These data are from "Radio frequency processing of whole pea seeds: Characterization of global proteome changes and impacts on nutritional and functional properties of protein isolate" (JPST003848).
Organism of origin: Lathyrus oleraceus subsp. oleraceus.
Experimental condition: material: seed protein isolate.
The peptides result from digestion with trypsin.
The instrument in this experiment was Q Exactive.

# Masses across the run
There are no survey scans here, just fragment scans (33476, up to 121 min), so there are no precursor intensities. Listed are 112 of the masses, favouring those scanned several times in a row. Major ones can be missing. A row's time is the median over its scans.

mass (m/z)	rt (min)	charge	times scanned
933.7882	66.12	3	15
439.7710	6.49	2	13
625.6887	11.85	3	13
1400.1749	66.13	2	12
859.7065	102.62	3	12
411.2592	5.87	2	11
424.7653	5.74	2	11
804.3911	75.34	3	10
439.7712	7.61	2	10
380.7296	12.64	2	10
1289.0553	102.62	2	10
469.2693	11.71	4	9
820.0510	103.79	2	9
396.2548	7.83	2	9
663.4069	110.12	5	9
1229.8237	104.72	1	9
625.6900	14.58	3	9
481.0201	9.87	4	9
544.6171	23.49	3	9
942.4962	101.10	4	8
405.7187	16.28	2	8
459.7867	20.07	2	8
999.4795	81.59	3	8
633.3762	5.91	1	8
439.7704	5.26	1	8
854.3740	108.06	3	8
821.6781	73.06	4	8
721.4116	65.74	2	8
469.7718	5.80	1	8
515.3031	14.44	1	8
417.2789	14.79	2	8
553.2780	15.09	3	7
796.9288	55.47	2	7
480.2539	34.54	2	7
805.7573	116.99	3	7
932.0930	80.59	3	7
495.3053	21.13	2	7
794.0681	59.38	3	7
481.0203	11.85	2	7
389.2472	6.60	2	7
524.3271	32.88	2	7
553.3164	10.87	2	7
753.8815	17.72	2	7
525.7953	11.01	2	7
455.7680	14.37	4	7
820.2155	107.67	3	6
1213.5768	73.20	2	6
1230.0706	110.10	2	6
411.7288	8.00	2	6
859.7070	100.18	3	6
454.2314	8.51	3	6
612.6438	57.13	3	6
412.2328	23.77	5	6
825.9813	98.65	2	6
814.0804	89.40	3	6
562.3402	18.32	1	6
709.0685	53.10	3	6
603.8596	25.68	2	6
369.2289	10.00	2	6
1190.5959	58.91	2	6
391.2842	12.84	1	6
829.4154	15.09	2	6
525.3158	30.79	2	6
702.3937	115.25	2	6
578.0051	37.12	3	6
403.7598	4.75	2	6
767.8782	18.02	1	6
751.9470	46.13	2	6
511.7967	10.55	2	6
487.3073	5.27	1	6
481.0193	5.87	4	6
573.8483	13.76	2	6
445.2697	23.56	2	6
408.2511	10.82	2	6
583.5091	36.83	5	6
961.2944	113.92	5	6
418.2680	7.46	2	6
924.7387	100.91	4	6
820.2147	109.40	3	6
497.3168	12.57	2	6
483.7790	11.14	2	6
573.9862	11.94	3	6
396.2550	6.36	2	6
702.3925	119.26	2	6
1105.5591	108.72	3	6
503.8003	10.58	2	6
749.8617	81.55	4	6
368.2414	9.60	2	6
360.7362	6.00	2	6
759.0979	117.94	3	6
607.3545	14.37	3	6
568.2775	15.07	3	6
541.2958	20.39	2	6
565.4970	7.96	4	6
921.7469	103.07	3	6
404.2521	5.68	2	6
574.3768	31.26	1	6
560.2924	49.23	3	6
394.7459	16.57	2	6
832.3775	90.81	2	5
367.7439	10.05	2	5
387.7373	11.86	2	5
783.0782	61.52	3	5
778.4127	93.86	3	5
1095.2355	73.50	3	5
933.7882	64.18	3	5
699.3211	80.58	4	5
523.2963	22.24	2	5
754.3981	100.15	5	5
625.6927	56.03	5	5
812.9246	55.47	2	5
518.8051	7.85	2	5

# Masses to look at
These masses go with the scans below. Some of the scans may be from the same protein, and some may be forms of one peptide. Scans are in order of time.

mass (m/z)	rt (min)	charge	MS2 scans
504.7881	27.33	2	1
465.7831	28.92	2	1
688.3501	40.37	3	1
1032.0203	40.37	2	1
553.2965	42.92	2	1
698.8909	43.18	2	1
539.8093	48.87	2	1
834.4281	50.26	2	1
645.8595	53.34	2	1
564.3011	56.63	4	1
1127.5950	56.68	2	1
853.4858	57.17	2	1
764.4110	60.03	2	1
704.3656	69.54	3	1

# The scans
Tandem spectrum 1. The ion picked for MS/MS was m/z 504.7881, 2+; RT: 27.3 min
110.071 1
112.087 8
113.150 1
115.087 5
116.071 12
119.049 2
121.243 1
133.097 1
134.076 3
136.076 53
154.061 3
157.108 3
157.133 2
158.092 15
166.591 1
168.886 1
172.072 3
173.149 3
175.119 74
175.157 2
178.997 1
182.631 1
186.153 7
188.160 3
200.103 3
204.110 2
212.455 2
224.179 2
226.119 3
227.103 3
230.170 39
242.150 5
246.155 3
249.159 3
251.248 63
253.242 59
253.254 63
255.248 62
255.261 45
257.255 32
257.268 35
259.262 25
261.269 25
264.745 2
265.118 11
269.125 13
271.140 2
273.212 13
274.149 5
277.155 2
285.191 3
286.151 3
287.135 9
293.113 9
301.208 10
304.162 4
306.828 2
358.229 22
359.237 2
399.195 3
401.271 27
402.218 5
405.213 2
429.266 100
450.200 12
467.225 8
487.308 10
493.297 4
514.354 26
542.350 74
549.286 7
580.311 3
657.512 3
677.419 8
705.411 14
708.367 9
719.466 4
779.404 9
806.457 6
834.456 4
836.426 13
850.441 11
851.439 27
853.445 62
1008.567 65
Peptide call: (tmt)-AGAIYER - confident, 99%
Protein: argininosuccinate synthase (KIW84_054050, A0A9D4WWL8)
Identified fragments: 175.12: y1; 304.16: y2; 467.23: y3; 580.31: y4; 708.37: y6; 301.21: b1; 358.23: b2; 429.27: b3; 542.35: b4; 705.41: b5; 834.46: b6; 157.11: y1-H2O; 158.09: y1-NH3; 286.15: y2-H2O; 287.14: y2-NH3; 450.20: y3-NH3; 273.21: a1; 401.27: a3; 514.35: a4; 677.42: a5; 806.46: a6; 1008.57: p; 242.15: internal GAI; 405.21: internal GAIY; 112.09: imm(R-NH3); 136.08: imm(Y); 230.17: cleaved tag

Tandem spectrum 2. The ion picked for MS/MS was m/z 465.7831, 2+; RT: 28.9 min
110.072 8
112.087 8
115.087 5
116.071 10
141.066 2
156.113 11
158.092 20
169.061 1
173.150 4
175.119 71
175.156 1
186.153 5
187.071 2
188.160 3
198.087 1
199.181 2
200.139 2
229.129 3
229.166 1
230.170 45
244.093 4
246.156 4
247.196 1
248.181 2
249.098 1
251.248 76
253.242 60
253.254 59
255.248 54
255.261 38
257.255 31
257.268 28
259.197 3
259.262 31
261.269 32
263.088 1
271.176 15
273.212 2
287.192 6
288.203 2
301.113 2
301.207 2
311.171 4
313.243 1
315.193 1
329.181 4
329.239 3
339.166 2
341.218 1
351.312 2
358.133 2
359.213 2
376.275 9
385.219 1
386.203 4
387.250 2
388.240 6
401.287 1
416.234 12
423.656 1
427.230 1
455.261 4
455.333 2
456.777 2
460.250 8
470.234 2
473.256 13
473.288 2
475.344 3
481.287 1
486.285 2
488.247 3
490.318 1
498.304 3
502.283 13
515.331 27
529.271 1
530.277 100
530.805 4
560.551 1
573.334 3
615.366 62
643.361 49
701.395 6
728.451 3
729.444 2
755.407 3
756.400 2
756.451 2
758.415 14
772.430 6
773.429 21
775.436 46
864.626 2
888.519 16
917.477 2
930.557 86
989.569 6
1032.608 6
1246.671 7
Peptide call: (tmt)-GEGGILR - probable, 95%
Protein: Succinate dehydrogenase [ubiquinone] flavoprotein subunit, mitochondrial (KIW84_024632, A0A9D4YG42)
Identified fragments: 175.12: y1; 288.20: y2; 401.29: y3; 515.33: y5; 287.19: b1; 416.23: b2; 473.26: b3; 530.28: b4; 643.36: b5; 756.45: b6; 158.09: y1-NH3; 271.18: y2-NH3; 498.30: y5-NH3; 259.20: a1; 388.24: a2; 502.28: a4; 615.37: a5; 728.45: a6; 456.78: p-H2O++; 930.56: p; 244.09: internal EGG; 341.22: internal GGIL; 112.09: imm(R-NH3); 230.17: cleaved tag

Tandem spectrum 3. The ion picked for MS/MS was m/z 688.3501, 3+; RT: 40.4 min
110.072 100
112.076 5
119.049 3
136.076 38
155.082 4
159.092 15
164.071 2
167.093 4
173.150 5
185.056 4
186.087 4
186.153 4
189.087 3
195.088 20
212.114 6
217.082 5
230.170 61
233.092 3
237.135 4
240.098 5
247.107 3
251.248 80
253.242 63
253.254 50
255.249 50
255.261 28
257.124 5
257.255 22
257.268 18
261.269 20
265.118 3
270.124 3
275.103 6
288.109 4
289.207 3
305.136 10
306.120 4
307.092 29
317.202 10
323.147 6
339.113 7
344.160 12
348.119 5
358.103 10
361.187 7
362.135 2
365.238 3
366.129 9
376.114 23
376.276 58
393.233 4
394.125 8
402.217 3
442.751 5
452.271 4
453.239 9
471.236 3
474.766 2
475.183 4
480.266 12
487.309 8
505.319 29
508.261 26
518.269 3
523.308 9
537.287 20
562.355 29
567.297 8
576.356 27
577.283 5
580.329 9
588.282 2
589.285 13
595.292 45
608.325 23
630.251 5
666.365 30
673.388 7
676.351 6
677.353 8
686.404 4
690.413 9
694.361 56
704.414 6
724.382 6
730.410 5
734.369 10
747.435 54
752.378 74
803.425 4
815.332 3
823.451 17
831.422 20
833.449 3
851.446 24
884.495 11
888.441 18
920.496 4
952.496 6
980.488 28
Peptide call: (tmt)-SYGASGVEYSEQAEK(tmt) - confident, 99%
Protein: formate--tetrahydrofolate ligase (KIW84_066450, A0A9D4WI23)
Identified fragments: 376.28: y1; 505.32: y2; 576.36: y3; 704.41: y4; 833.45: y5; 920.50: y6; 317.20: b1; 480.27: b2; 537.29: b3; 608.33: b4; 752.38: b6; 851.45: b7; 980.49: b8; 487.31: y2-H2O; 686.40: y4-H2O; 734.37: b6-H2O; 289.21: a1; 452.27: a2; 580.33: a4; 724.38: a6; 823.45: a7; 952.50: a8; 136.08: imm(Y); 230.17: cleaved tag

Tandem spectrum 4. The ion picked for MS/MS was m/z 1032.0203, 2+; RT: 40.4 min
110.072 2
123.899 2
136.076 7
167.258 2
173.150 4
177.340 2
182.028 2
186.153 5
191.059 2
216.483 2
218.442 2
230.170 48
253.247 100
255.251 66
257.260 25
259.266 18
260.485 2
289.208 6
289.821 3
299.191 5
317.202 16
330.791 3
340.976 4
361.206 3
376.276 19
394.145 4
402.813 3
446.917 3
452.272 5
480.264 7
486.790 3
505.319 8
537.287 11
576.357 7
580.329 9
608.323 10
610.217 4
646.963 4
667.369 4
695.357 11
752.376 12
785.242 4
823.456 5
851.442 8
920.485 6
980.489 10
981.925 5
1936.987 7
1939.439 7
The same neutral mass as scan 3, at another charge and at about the same time. Recurring here: scan 3's b4, b6, b7, b8, y1, y2, y3 and y6.
Peptide call: (tmt)-SYGASGVEYSEQAEK(tmt) - confident, 99%
Protein: formate--tetrahydrofolate ligase (KIW84_066450, A0A9D4WI23)
Identified fragments: 376.28: y1; 505.32: y2; 576.36: y3; 920.49: y6; 317.20: b1; 480.26: b2; 537.29: b3; 608.32: b4; 695.36: b5; 752.38: b6; 851.44: b7; 980.49: b8; 289.21: a1; 452.27: a2; 580.33: a4; 823.46: a7; 136.08: imm(Y); 230.17: cleaved tag

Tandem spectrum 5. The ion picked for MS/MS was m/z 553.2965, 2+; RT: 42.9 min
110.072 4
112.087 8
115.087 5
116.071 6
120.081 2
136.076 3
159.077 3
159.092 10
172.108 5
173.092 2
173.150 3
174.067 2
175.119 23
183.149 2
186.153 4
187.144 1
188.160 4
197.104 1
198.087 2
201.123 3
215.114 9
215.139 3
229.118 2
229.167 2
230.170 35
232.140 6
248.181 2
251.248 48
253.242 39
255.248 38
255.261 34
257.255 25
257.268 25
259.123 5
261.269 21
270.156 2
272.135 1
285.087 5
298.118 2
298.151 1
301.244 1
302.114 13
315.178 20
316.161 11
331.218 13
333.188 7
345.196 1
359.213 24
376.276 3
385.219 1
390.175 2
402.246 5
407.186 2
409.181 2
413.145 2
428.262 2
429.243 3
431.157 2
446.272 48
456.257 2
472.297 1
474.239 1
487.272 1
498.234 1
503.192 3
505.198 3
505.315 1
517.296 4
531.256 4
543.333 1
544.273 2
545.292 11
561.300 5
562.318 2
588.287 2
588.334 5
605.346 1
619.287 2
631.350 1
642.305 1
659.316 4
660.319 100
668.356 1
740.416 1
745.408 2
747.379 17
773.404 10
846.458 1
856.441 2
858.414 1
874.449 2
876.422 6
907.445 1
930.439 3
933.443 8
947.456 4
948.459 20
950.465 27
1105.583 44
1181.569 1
Peptide call: (tmt)-EWDITGR - confident, 99%
Protein: argininosuccinate synthase (KIW84_054050, A0A9D4WWL8)
Identified fragments: 175.12: y1; 232.14: y2; 333.19: y3; 446.27: y4; 561.30: y5; 747.38: y6; 359.21: b1; 545.29: b2; 660.32: b3; 773.40: b4; 874.45: b5; 215.11: y2-NH3; 315.18: y3-H2O; 316.16: y3-NH3; 428.26: y4-H2O; 429.24: y4-NH3; 544.27: y5-NH3; 642.31: b3-H2O; 856.44: b5-H2O; 331.22: a1; 517.30: a2; 745.41: a4; 846.46: a5; 1105.58: p; 112.09: imm(R-NH3); 159.09: imm(W); 230.17: cleaved tag

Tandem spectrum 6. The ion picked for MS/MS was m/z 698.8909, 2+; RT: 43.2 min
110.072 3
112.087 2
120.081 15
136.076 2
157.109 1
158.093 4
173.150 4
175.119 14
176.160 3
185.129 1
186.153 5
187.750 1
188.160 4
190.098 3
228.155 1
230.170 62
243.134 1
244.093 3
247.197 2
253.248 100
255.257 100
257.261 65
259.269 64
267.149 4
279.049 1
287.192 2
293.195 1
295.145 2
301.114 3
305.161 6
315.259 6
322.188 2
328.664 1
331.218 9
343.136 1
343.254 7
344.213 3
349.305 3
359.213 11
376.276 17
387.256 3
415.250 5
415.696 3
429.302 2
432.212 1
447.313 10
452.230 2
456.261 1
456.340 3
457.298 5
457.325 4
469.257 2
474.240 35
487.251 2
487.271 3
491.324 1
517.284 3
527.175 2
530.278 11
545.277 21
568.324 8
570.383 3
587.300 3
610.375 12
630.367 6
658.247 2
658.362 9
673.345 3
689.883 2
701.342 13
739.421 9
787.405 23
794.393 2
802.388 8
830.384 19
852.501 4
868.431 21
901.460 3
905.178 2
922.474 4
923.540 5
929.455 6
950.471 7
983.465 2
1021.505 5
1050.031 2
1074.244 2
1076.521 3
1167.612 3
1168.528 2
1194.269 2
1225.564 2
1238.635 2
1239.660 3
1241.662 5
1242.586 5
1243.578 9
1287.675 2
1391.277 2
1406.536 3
Peptide call: (tmt)-EDAIEYAK(tmt) - confident, 99%
Protein: argininosuccinate synthase (KIW84_054050, A0A9D4WWL8)
Identified fragments: 376.28: y1; 447.31: y2; 610.38: y3; 739.42: y4; 852.50: y5; 923.54: y6; 359.21: b1; 474.24: b2; 545.28: b3; 658.36: b4; 787.41: b5; 950.47: b6; 1021.51: b7; 429.30: y2-H2O; 331.22: a1; 517.28: a3; 630.37: a4; 922.47: a6; 689.88: p-H2O++; 136.08: imm(Y); 230.17: cleaved tag
Further peaks fit a co-eluting peptide: (tmt)-GQDGNEVFFR, charge 2, m/z 699.36; its peaks: 175.12: y1; 322.19: y2; 415.25: b2; 469.26: y3; 530.28: b3; 568.32: y4; 587.30: b4; 701.34: b5; 830.38: b6; 868.43: y7; 929.46: b7; 983.47: y8; 1076.52: b8

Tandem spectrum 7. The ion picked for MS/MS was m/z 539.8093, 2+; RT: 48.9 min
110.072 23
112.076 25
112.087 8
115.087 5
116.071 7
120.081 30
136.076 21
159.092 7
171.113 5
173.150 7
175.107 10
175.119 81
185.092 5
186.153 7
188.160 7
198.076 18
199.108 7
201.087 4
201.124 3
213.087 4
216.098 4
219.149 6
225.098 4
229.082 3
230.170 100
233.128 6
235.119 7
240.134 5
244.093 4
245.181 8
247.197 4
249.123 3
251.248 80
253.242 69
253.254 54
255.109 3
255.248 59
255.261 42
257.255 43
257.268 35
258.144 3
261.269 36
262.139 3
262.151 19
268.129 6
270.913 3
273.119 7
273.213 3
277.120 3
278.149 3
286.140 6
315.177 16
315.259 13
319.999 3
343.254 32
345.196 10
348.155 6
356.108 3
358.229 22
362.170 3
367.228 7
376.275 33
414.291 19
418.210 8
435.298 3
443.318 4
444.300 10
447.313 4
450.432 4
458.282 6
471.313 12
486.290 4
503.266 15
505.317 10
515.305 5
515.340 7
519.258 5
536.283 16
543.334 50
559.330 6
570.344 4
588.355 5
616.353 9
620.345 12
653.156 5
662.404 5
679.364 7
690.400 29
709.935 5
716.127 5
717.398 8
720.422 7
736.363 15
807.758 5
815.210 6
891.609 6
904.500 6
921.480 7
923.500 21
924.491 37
Peptide call: (tmt)-LAEFVDR - likely, 75%
Protein: E1 ubiquitin-activating enzyme (KIW84_021777, A0A9D4YDA1), if the peptide is right
Identified fragments: 175.12: y1; 536.28: y4; 736.36: y6; 343.25: b1; 414.29: b2; 543.33: b3; 690.40: b4; 904.50: b6; 273.12: y2-NH3; 519.26: y4-NH3; 315.26: a1; 515.34: a3; 662.40: a4; 348.16: internal AEF; 362.17: internal FVD; 112.09: imm(R-NH3); 120.08: imm(F); 230.17: cleaved tag

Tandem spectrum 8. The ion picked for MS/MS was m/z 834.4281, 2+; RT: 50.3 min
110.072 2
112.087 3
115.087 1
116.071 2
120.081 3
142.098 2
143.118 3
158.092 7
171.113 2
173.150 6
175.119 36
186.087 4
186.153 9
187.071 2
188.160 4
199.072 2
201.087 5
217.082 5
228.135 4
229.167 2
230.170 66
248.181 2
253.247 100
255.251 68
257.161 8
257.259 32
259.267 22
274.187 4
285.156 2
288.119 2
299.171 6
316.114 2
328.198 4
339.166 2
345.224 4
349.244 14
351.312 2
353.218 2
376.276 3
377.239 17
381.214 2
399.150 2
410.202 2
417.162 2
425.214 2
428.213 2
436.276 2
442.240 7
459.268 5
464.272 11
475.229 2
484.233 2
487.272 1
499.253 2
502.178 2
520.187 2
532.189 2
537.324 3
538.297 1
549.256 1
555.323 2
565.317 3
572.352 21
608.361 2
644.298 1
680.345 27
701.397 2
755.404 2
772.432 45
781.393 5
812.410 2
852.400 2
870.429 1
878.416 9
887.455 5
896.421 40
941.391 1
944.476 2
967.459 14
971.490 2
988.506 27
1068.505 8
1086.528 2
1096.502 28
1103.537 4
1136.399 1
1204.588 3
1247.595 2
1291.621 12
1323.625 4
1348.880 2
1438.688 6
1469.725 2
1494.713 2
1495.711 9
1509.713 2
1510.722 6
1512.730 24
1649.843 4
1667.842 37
Peptide call: (tmt)-FSTDTDAELNAVR - confident, 99%
Protein: formate--tetrahydrofolate ligase (KIW84_066450, A0A9D4WI23)
Identified fragments: 175.12: y1; 274.19: y2; 345.22: y3; 459.27: y4; 572.35: y5; 701.40: y6; 772.43: y7; 887.46: y8; 988.51: y9; 1103.54: y10; 1204.59: y11; 1291.62: y12; 377.24: b1; 464.27: b2; 565.32: b3; 680.35: b4; 781.39: b5; 896.42: b6; 967.46: b7; 1096.50: b8; 1323.63: b10; 158.09: y1-NH3; 257.16: y2-NH3; 328.20: y3-NH3; 442.24: y4-NH3; 555.32: y5-NH3; 755.40: y7-NH3; 870.43: y8-NH3; 971.49: y9-NH3; 878.42: b6-H2O; 349.24: a1; 436.28: a2; 537.32: a3; 1068.51: a8; 1667.84: p; 143.12: internal AV-CO; 171.11: internal AV; 186.09: internal NA; 187.07: internal DA; 199.07: internal TD-H2O; 201.09: internal AE; 217.08: internal TD; 228.14: internal LN; 285.16: internal NAV; 288.12: internal TDA; 299.17: internal LNA; 316.11: internal DAE; 417.16: internal TDAE; 428.21: internal AELN; 112.09: imm(R-NH3); 120.08: imm(F); 230.17: cleaved tag

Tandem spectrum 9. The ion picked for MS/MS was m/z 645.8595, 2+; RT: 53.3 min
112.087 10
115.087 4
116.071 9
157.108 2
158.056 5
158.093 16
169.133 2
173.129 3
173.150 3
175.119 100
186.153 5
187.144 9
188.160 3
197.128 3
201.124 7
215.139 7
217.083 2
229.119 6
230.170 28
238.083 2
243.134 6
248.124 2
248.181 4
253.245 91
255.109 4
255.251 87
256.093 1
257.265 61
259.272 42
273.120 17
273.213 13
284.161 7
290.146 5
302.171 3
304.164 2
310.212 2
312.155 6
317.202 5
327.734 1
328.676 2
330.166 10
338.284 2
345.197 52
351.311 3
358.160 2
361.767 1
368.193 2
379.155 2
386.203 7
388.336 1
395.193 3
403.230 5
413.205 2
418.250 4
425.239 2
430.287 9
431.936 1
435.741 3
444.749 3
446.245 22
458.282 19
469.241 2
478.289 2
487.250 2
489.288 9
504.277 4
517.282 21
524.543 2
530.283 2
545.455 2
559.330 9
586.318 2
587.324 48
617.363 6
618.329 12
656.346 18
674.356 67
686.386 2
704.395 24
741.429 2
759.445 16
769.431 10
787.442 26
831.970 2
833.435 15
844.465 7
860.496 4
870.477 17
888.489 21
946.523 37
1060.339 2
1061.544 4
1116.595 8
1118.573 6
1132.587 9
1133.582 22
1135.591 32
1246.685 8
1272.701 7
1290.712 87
Peptide call: (tmt)-DLESLTLDR - confident, 99%
Protein: argininosuccinate synthase (KIW84_054050, A0A9D4WWL8)
Identified fragments: 175.12: y1; 290.15: y2; 403.23: y3; 504.28: y4; 617.36: y5; 704.40: y6; 833.44: y7; 946.52: y8; 345.20: b1; 458.28: b2; 587.32: b3; 674.36: b4; 787.44: b5; 888.49: b6; 1116.60: b8; 157.11: y1-H2O; 158.09: y1-NH3; 273.12: y2-NH3; 386.20: y3-NH3; 487.25: y4-NH3; 686.39: y6-H2O; 656.35: b4-H2O; 769.43: b5-H2O; 870.48: b6-H2O; 317.20: a1; 430.29: a2; 559.33: a3; 759.45: a5; 860.50: a6; 1290.71: p; 173.13: internal SL-CO; 187.14: internal LT-CO; 197.13: internal LT-H2O; 201.12: internal SL; 215.14: internal LT; 217.08: internal ES; 229.12: internal LD; 243.13: internal LE; 284.16: internal SLT-H2O; 302.17: internal SLT; 312.16: internal LES-H2O; 330.17: internal LES; 112.09: imm(R-NH3); 230.17: cleaved tag

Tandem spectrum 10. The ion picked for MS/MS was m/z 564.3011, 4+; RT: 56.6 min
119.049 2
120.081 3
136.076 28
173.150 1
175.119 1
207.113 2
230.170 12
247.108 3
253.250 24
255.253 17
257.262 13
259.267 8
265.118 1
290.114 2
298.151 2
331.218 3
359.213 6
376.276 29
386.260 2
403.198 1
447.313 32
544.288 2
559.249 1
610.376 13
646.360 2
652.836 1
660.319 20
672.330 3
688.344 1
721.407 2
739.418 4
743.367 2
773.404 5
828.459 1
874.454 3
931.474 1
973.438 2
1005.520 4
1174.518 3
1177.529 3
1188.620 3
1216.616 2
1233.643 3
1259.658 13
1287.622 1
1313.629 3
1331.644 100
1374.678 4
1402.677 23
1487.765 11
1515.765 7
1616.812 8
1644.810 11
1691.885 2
Relative to scan 6, this peptide measures about 857.41 Da heavier. Recurring here: that scan's b1, y1, y2, y3 and y4. Shifted by that mass: that scan's b2 to 1331.64 (b9 here), b3 to 1402.68 (b10 here), b4 to 1515.77 (b11 here), b5 to 1644.81 (b12 here).
Peptide call: (tmt)-EWDITGREDAIEYAK(tmt) - confident, 99%
Protein: argininosuccinate synthase (KIW84_054050, A0A9D4WWL8)
Identified fragments: 376.28: y1; 447.31: y2; 610.38: y3; 739.42: y4; 359.21: b1; 660.32: b3; 773.40: b4; 874.45: b5; 931.47: b6; 544.29: b7++; 1216.62: b8; 1331.64: b9; 1402.68: b10; 1515.77: b11; 1644.81: b12; 721.41: y4-H2O; 1691.89: y13-H2O; 1313.63: b9-H2O; 331.22: a1; 1188.62: a8; 1374.68: a10; 1487.77: a11; 1616.81: a12; 136.08: imm(Y); 230.17: cleaved tag

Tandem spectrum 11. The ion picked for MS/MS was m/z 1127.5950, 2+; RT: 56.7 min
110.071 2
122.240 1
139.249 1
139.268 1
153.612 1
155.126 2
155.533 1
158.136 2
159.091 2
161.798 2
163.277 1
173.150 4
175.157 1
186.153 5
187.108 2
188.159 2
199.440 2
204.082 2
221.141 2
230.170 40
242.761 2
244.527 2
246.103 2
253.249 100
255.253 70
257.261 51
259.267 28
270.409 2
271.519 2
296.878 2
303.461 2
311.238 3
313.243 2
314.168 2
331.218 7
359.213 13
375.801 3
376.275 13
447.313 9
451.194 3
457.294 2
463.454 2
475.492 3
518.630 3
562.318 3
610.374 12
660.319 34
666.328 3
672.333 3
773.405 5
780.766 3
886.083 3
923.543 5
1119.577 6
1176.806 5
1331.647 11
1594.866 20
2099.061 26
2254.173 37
Same neutral mass as scan 10, in a different charge state and at about the same time. Shared peaks include scan 10's b1, b3, b4, b9, y1, y2 and y3.
Peptide call: (tmt)-EWDITGREDAIEYAK(tmt) - confident, 99%
Protein: argininosuccinate synthase (KIW84_054050, A0A9D4WWL8)
Identified fragments: 376.28: y1; 447.31: y2; 610.37: y3; 923.54: y6; 1594.87: y12; 359.21: b1; 660.32: b3; 773.41: b4; 1331.65: b9; 666.33: b9++; 331.22: a1; 2254.17: p; 159.09: imm(W); 230.17: cleaved tag

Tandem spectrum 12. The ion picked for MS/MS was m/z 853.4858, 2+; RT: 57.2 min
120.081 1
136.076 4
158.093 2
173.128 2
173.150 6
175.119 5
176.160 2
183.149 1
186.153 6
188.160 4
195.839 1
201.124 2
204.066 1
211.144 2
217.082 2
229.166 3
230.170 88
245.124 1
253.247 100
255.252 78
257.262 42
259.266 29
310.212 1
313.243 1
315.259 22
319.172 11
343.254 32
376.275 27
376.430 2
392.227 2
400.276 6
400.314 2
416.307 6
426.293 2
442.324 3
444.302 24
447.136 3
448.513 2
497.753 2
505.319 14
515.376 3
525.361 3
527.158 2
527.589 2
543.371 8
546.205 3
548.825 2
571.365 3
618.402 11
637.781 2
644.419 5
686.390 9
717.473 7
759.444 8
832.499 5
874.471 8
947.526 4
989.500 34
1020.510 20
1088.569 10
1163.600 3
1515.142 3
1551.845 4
Peptide call: (tmt)-LTVTDDDVIEK(tmt) - confident, 99%
Protein: E1 ubiquitin-activating enzyme (KIW84_021777, A0A9D4YDA1)
Identified fragments: 376.28: y1; 505.32: y2; 618.40: y3; 717.47: y4; 832.50: y5; 947.53: y6; 1163.60: y8; 343.25: b1; 444.30: b2; 543.37: b3; 644.42: b4; 759.44: b5; 874.47: b6; 989.50: b7; 1088.57: b8; 426.29: b2-H2O; 525.36: b3-H2O; 315.26: a1; 416.31: a2; 515.38: a3; 447.14: internal TDDD; 230.17: cleaved tag

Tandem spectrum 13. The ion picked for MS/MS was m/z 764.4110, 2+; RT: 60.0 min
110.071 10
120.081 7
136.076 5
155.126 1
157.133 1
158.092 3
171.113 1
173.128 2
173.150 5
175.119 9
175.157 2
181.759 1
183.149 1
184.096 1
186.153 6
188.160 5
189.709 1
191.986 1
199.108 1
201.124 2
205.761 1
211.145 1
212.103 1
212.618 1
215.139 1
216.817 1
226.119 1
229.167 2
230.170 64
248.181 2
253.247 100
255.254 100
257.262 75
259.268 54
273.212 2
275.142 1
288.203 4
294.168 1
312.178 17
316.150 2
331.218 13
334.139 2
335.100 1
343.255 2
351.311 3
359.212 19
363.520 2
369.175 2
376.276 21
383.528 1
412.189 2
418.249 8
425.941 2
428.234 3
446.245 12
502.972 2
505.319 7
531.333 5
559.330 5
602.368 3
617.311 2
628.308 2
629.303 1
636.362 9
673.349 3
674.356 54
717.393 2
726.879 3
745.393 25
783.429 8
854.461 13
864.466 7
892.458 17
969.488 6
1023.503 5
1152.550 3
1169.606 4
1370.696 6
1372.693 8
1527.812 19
Peptide call: (tmt)-ESLDAFMEK(tmt) - confident, 99%
Protein: argininosuccinate synthase (KIW84_054050, A0A9D4WWL8)
Identified fragments: 376.28: y1; 505.32: y2; 636.36: y3; 783.43: y4; 854.46: y5; 969.49: y6; 1169.61: y8; 359.21: b1; 446.25: b2; 559.33: b3; 674.36: b4; 745.39: b5; 892.46: b6; 1023.50: b7; 1152.55: b8; 428.23: b2-H2O; 331.22: a1; 418.25: a2; 531.33: a3; 717.39: a5; 864.47: a6; 1527.81: p; 316.15: internal SLD; 334.14: internal DAF; 120.08: imm(F); 230.17: cleaved tag

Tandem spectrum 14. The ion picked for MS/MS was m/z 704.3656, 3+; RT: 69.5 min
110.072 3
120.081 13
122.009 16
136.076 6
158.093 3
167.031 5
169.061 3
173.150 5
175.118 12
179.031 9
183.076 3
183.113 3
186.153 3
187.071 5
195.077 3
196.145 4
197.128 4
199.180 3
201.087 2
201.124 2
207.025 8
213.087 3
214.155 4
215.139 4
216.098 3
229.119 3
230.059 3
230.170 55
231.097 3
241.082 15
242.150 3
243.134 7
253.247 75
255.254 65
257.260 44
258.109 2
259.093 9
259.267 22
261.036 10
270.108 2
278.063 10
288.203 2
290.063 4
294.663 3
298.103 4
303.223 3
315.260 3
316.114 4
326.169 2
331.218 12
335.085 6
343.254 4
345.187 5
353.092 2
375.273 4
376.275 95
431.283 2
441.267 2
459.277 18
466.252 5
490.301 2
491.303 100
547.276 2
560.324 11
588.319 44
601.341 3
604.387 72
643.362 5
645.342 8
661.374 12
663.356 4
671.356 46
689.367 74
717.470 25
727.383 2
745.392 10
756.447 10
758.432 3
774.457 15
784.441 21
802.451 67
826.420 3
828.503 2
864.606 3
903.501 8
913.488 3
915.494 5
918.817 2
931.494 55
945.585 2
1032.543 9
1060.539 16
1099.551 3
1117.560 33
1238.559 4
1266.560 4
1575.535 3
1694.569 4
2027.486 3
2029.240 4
Peptide call: [+229.1629]-TQETLEEGC[+45.9877]QLIDK[+229.1629] - probable, 90%
Protein: Succinate dehydrogenase [ubiquinone] flavoprotein subunit, mitochondrial (KIW84_024632, A0A9D4YG42)
Identified fragments: 376.28: y1; 491.30: y2; 604.39: y3; 717.47: y4; 331.22: b1; 459.28: b2; 588.32: b3; 689.37: b4; 802.45: b5; 931.49: b6; 1060.54: b7; 1117.56: b8; 1266.56: b9; 828.50: y5-NH3; 441.27: b2-H2O; 671.36: b4-H2O; 784.44: b5-H2O; 913.49: b6-H2O; 1099.55: b8-H2O; 303.22: a1; 431.28: a2; 560.32: a3; 661.37: a4; 774.46: a5; 903.50: a6; 1032.54: a7; 1238.56: a9; 169.06: internal EG-H2O; 179.03: internal GC[+45.9877]-CO; 187.07: internal EG; 197.13: internal TL-H2O; 201.12: internal ID-CO; 207.03: internal GC[+45.9877]; 213.09: internal ET-H2O; 214.16: internal QL-CO; 215.14: internal TL; 229.12: internal ID; 231.10: internal ET; 241.08: internal EE-H2O; 242.15: internal QL; 243.13: internal LE; 258.11: internal QE; 259.09: internal EE; 278.06: internal C[+45.9877]Q; 298.10: internal EEG-H2O; 316.11: internal EEG; 335.09: internal GC[+45.9877]Q; 230.17: cleaved tag

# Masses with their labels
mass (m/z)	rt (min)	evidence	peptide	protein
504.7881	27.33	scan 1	(tmt)-AGAIYER	argininosuccinate synthase (A0A9D4WWL8)
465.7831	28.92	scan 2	(tmt)-GEGGILR	Succinate dehydrogenase [ubiquinone] flavoprotein subunit, mitochondrial (A0A9D4YG42)
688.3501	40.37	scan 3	(tmt)-SYGASGVEYSEQAEK(tmt)	formate--tetrahydrofolate ligase (A0A9D4WI23)
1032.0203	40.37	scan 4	(tmt)-SYGASGVEYSEQAEK(tmt)	formate--tetrahydrofolate ligase (A0A9D4WI23)
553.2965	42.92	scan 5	(tmt)-EWDITGR	argininosuccinate synthase (A0A9D4WWL8)
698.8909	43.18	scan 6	(tmt)-EDAIEYAK(tmt)	argininosuccinate synthase (A0A9D4WWL8)
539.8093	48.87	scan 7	(tmt)-LAEFVDR (uncertain)	E1 ubiquitin-activating enzyme (A0A9D4YDA1), if the peptide is right
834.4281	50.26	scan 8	(tmt)-FSTDTDAELNAVR	formate--tetrahydrofolate ligase (A0A9D4WI23)
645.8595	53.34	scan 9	(tmt)-DLESLTLDR	argininosuccinate synthase (A0A9D4WWL8)
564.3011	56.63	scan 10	(tmt)-EWDITGREDAIEYAK(tmt)	argininosuccinate synthase (A0A9D4WWL8)
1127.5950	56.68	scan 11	(tmt)-EWDITGREDAIEYAK(tmt)	argininosuccinate synthase (A0A9D4WWL8)
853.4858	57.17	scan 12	(tmt)-LTVTDDDVIEK(tmt)	E1 ubiquitin-activating enzyme (A0A9D4YDA1)
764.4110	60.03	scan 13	(tmt)-ESLDAFMEK(tmt)	argininosuccinate synthase (A0A9D4WWL8)
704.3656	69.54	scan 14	[+229.1629]-TQETLEEGC[+45.9877]QLIDK[+229.1629]	Succinate dehydrogenase [ubiquinone] flavoprotein subunit, mitochondrial (A0A9D4YG42)

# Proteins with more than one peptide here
- Scans 1, 5, 6, 9, 10, 11 and 13: 6 peptides of argininosuccinate synthase (KIW84_054050, A0A9D4WWL8). These scans cover residues 159-165, 227-241, 367-375 and 403-411 of its 480 residues.
- Scans 2 and 14: 2 peptides of Succinate dehydrogenase [ubiquinone] flavoprotein subunit, mitochondrial (KIW84_024632, A0A9D4YG42). These scans cover residues 296-302 and 512-525 of its 628 residues.
- Scans 3, 4 and 8: 2 peptides of formate--tetrahydrofolate ligase (KIW84_066450, A0A9D4WI23). These scans cover residues 519-531 and 593-607 of its 695 residues.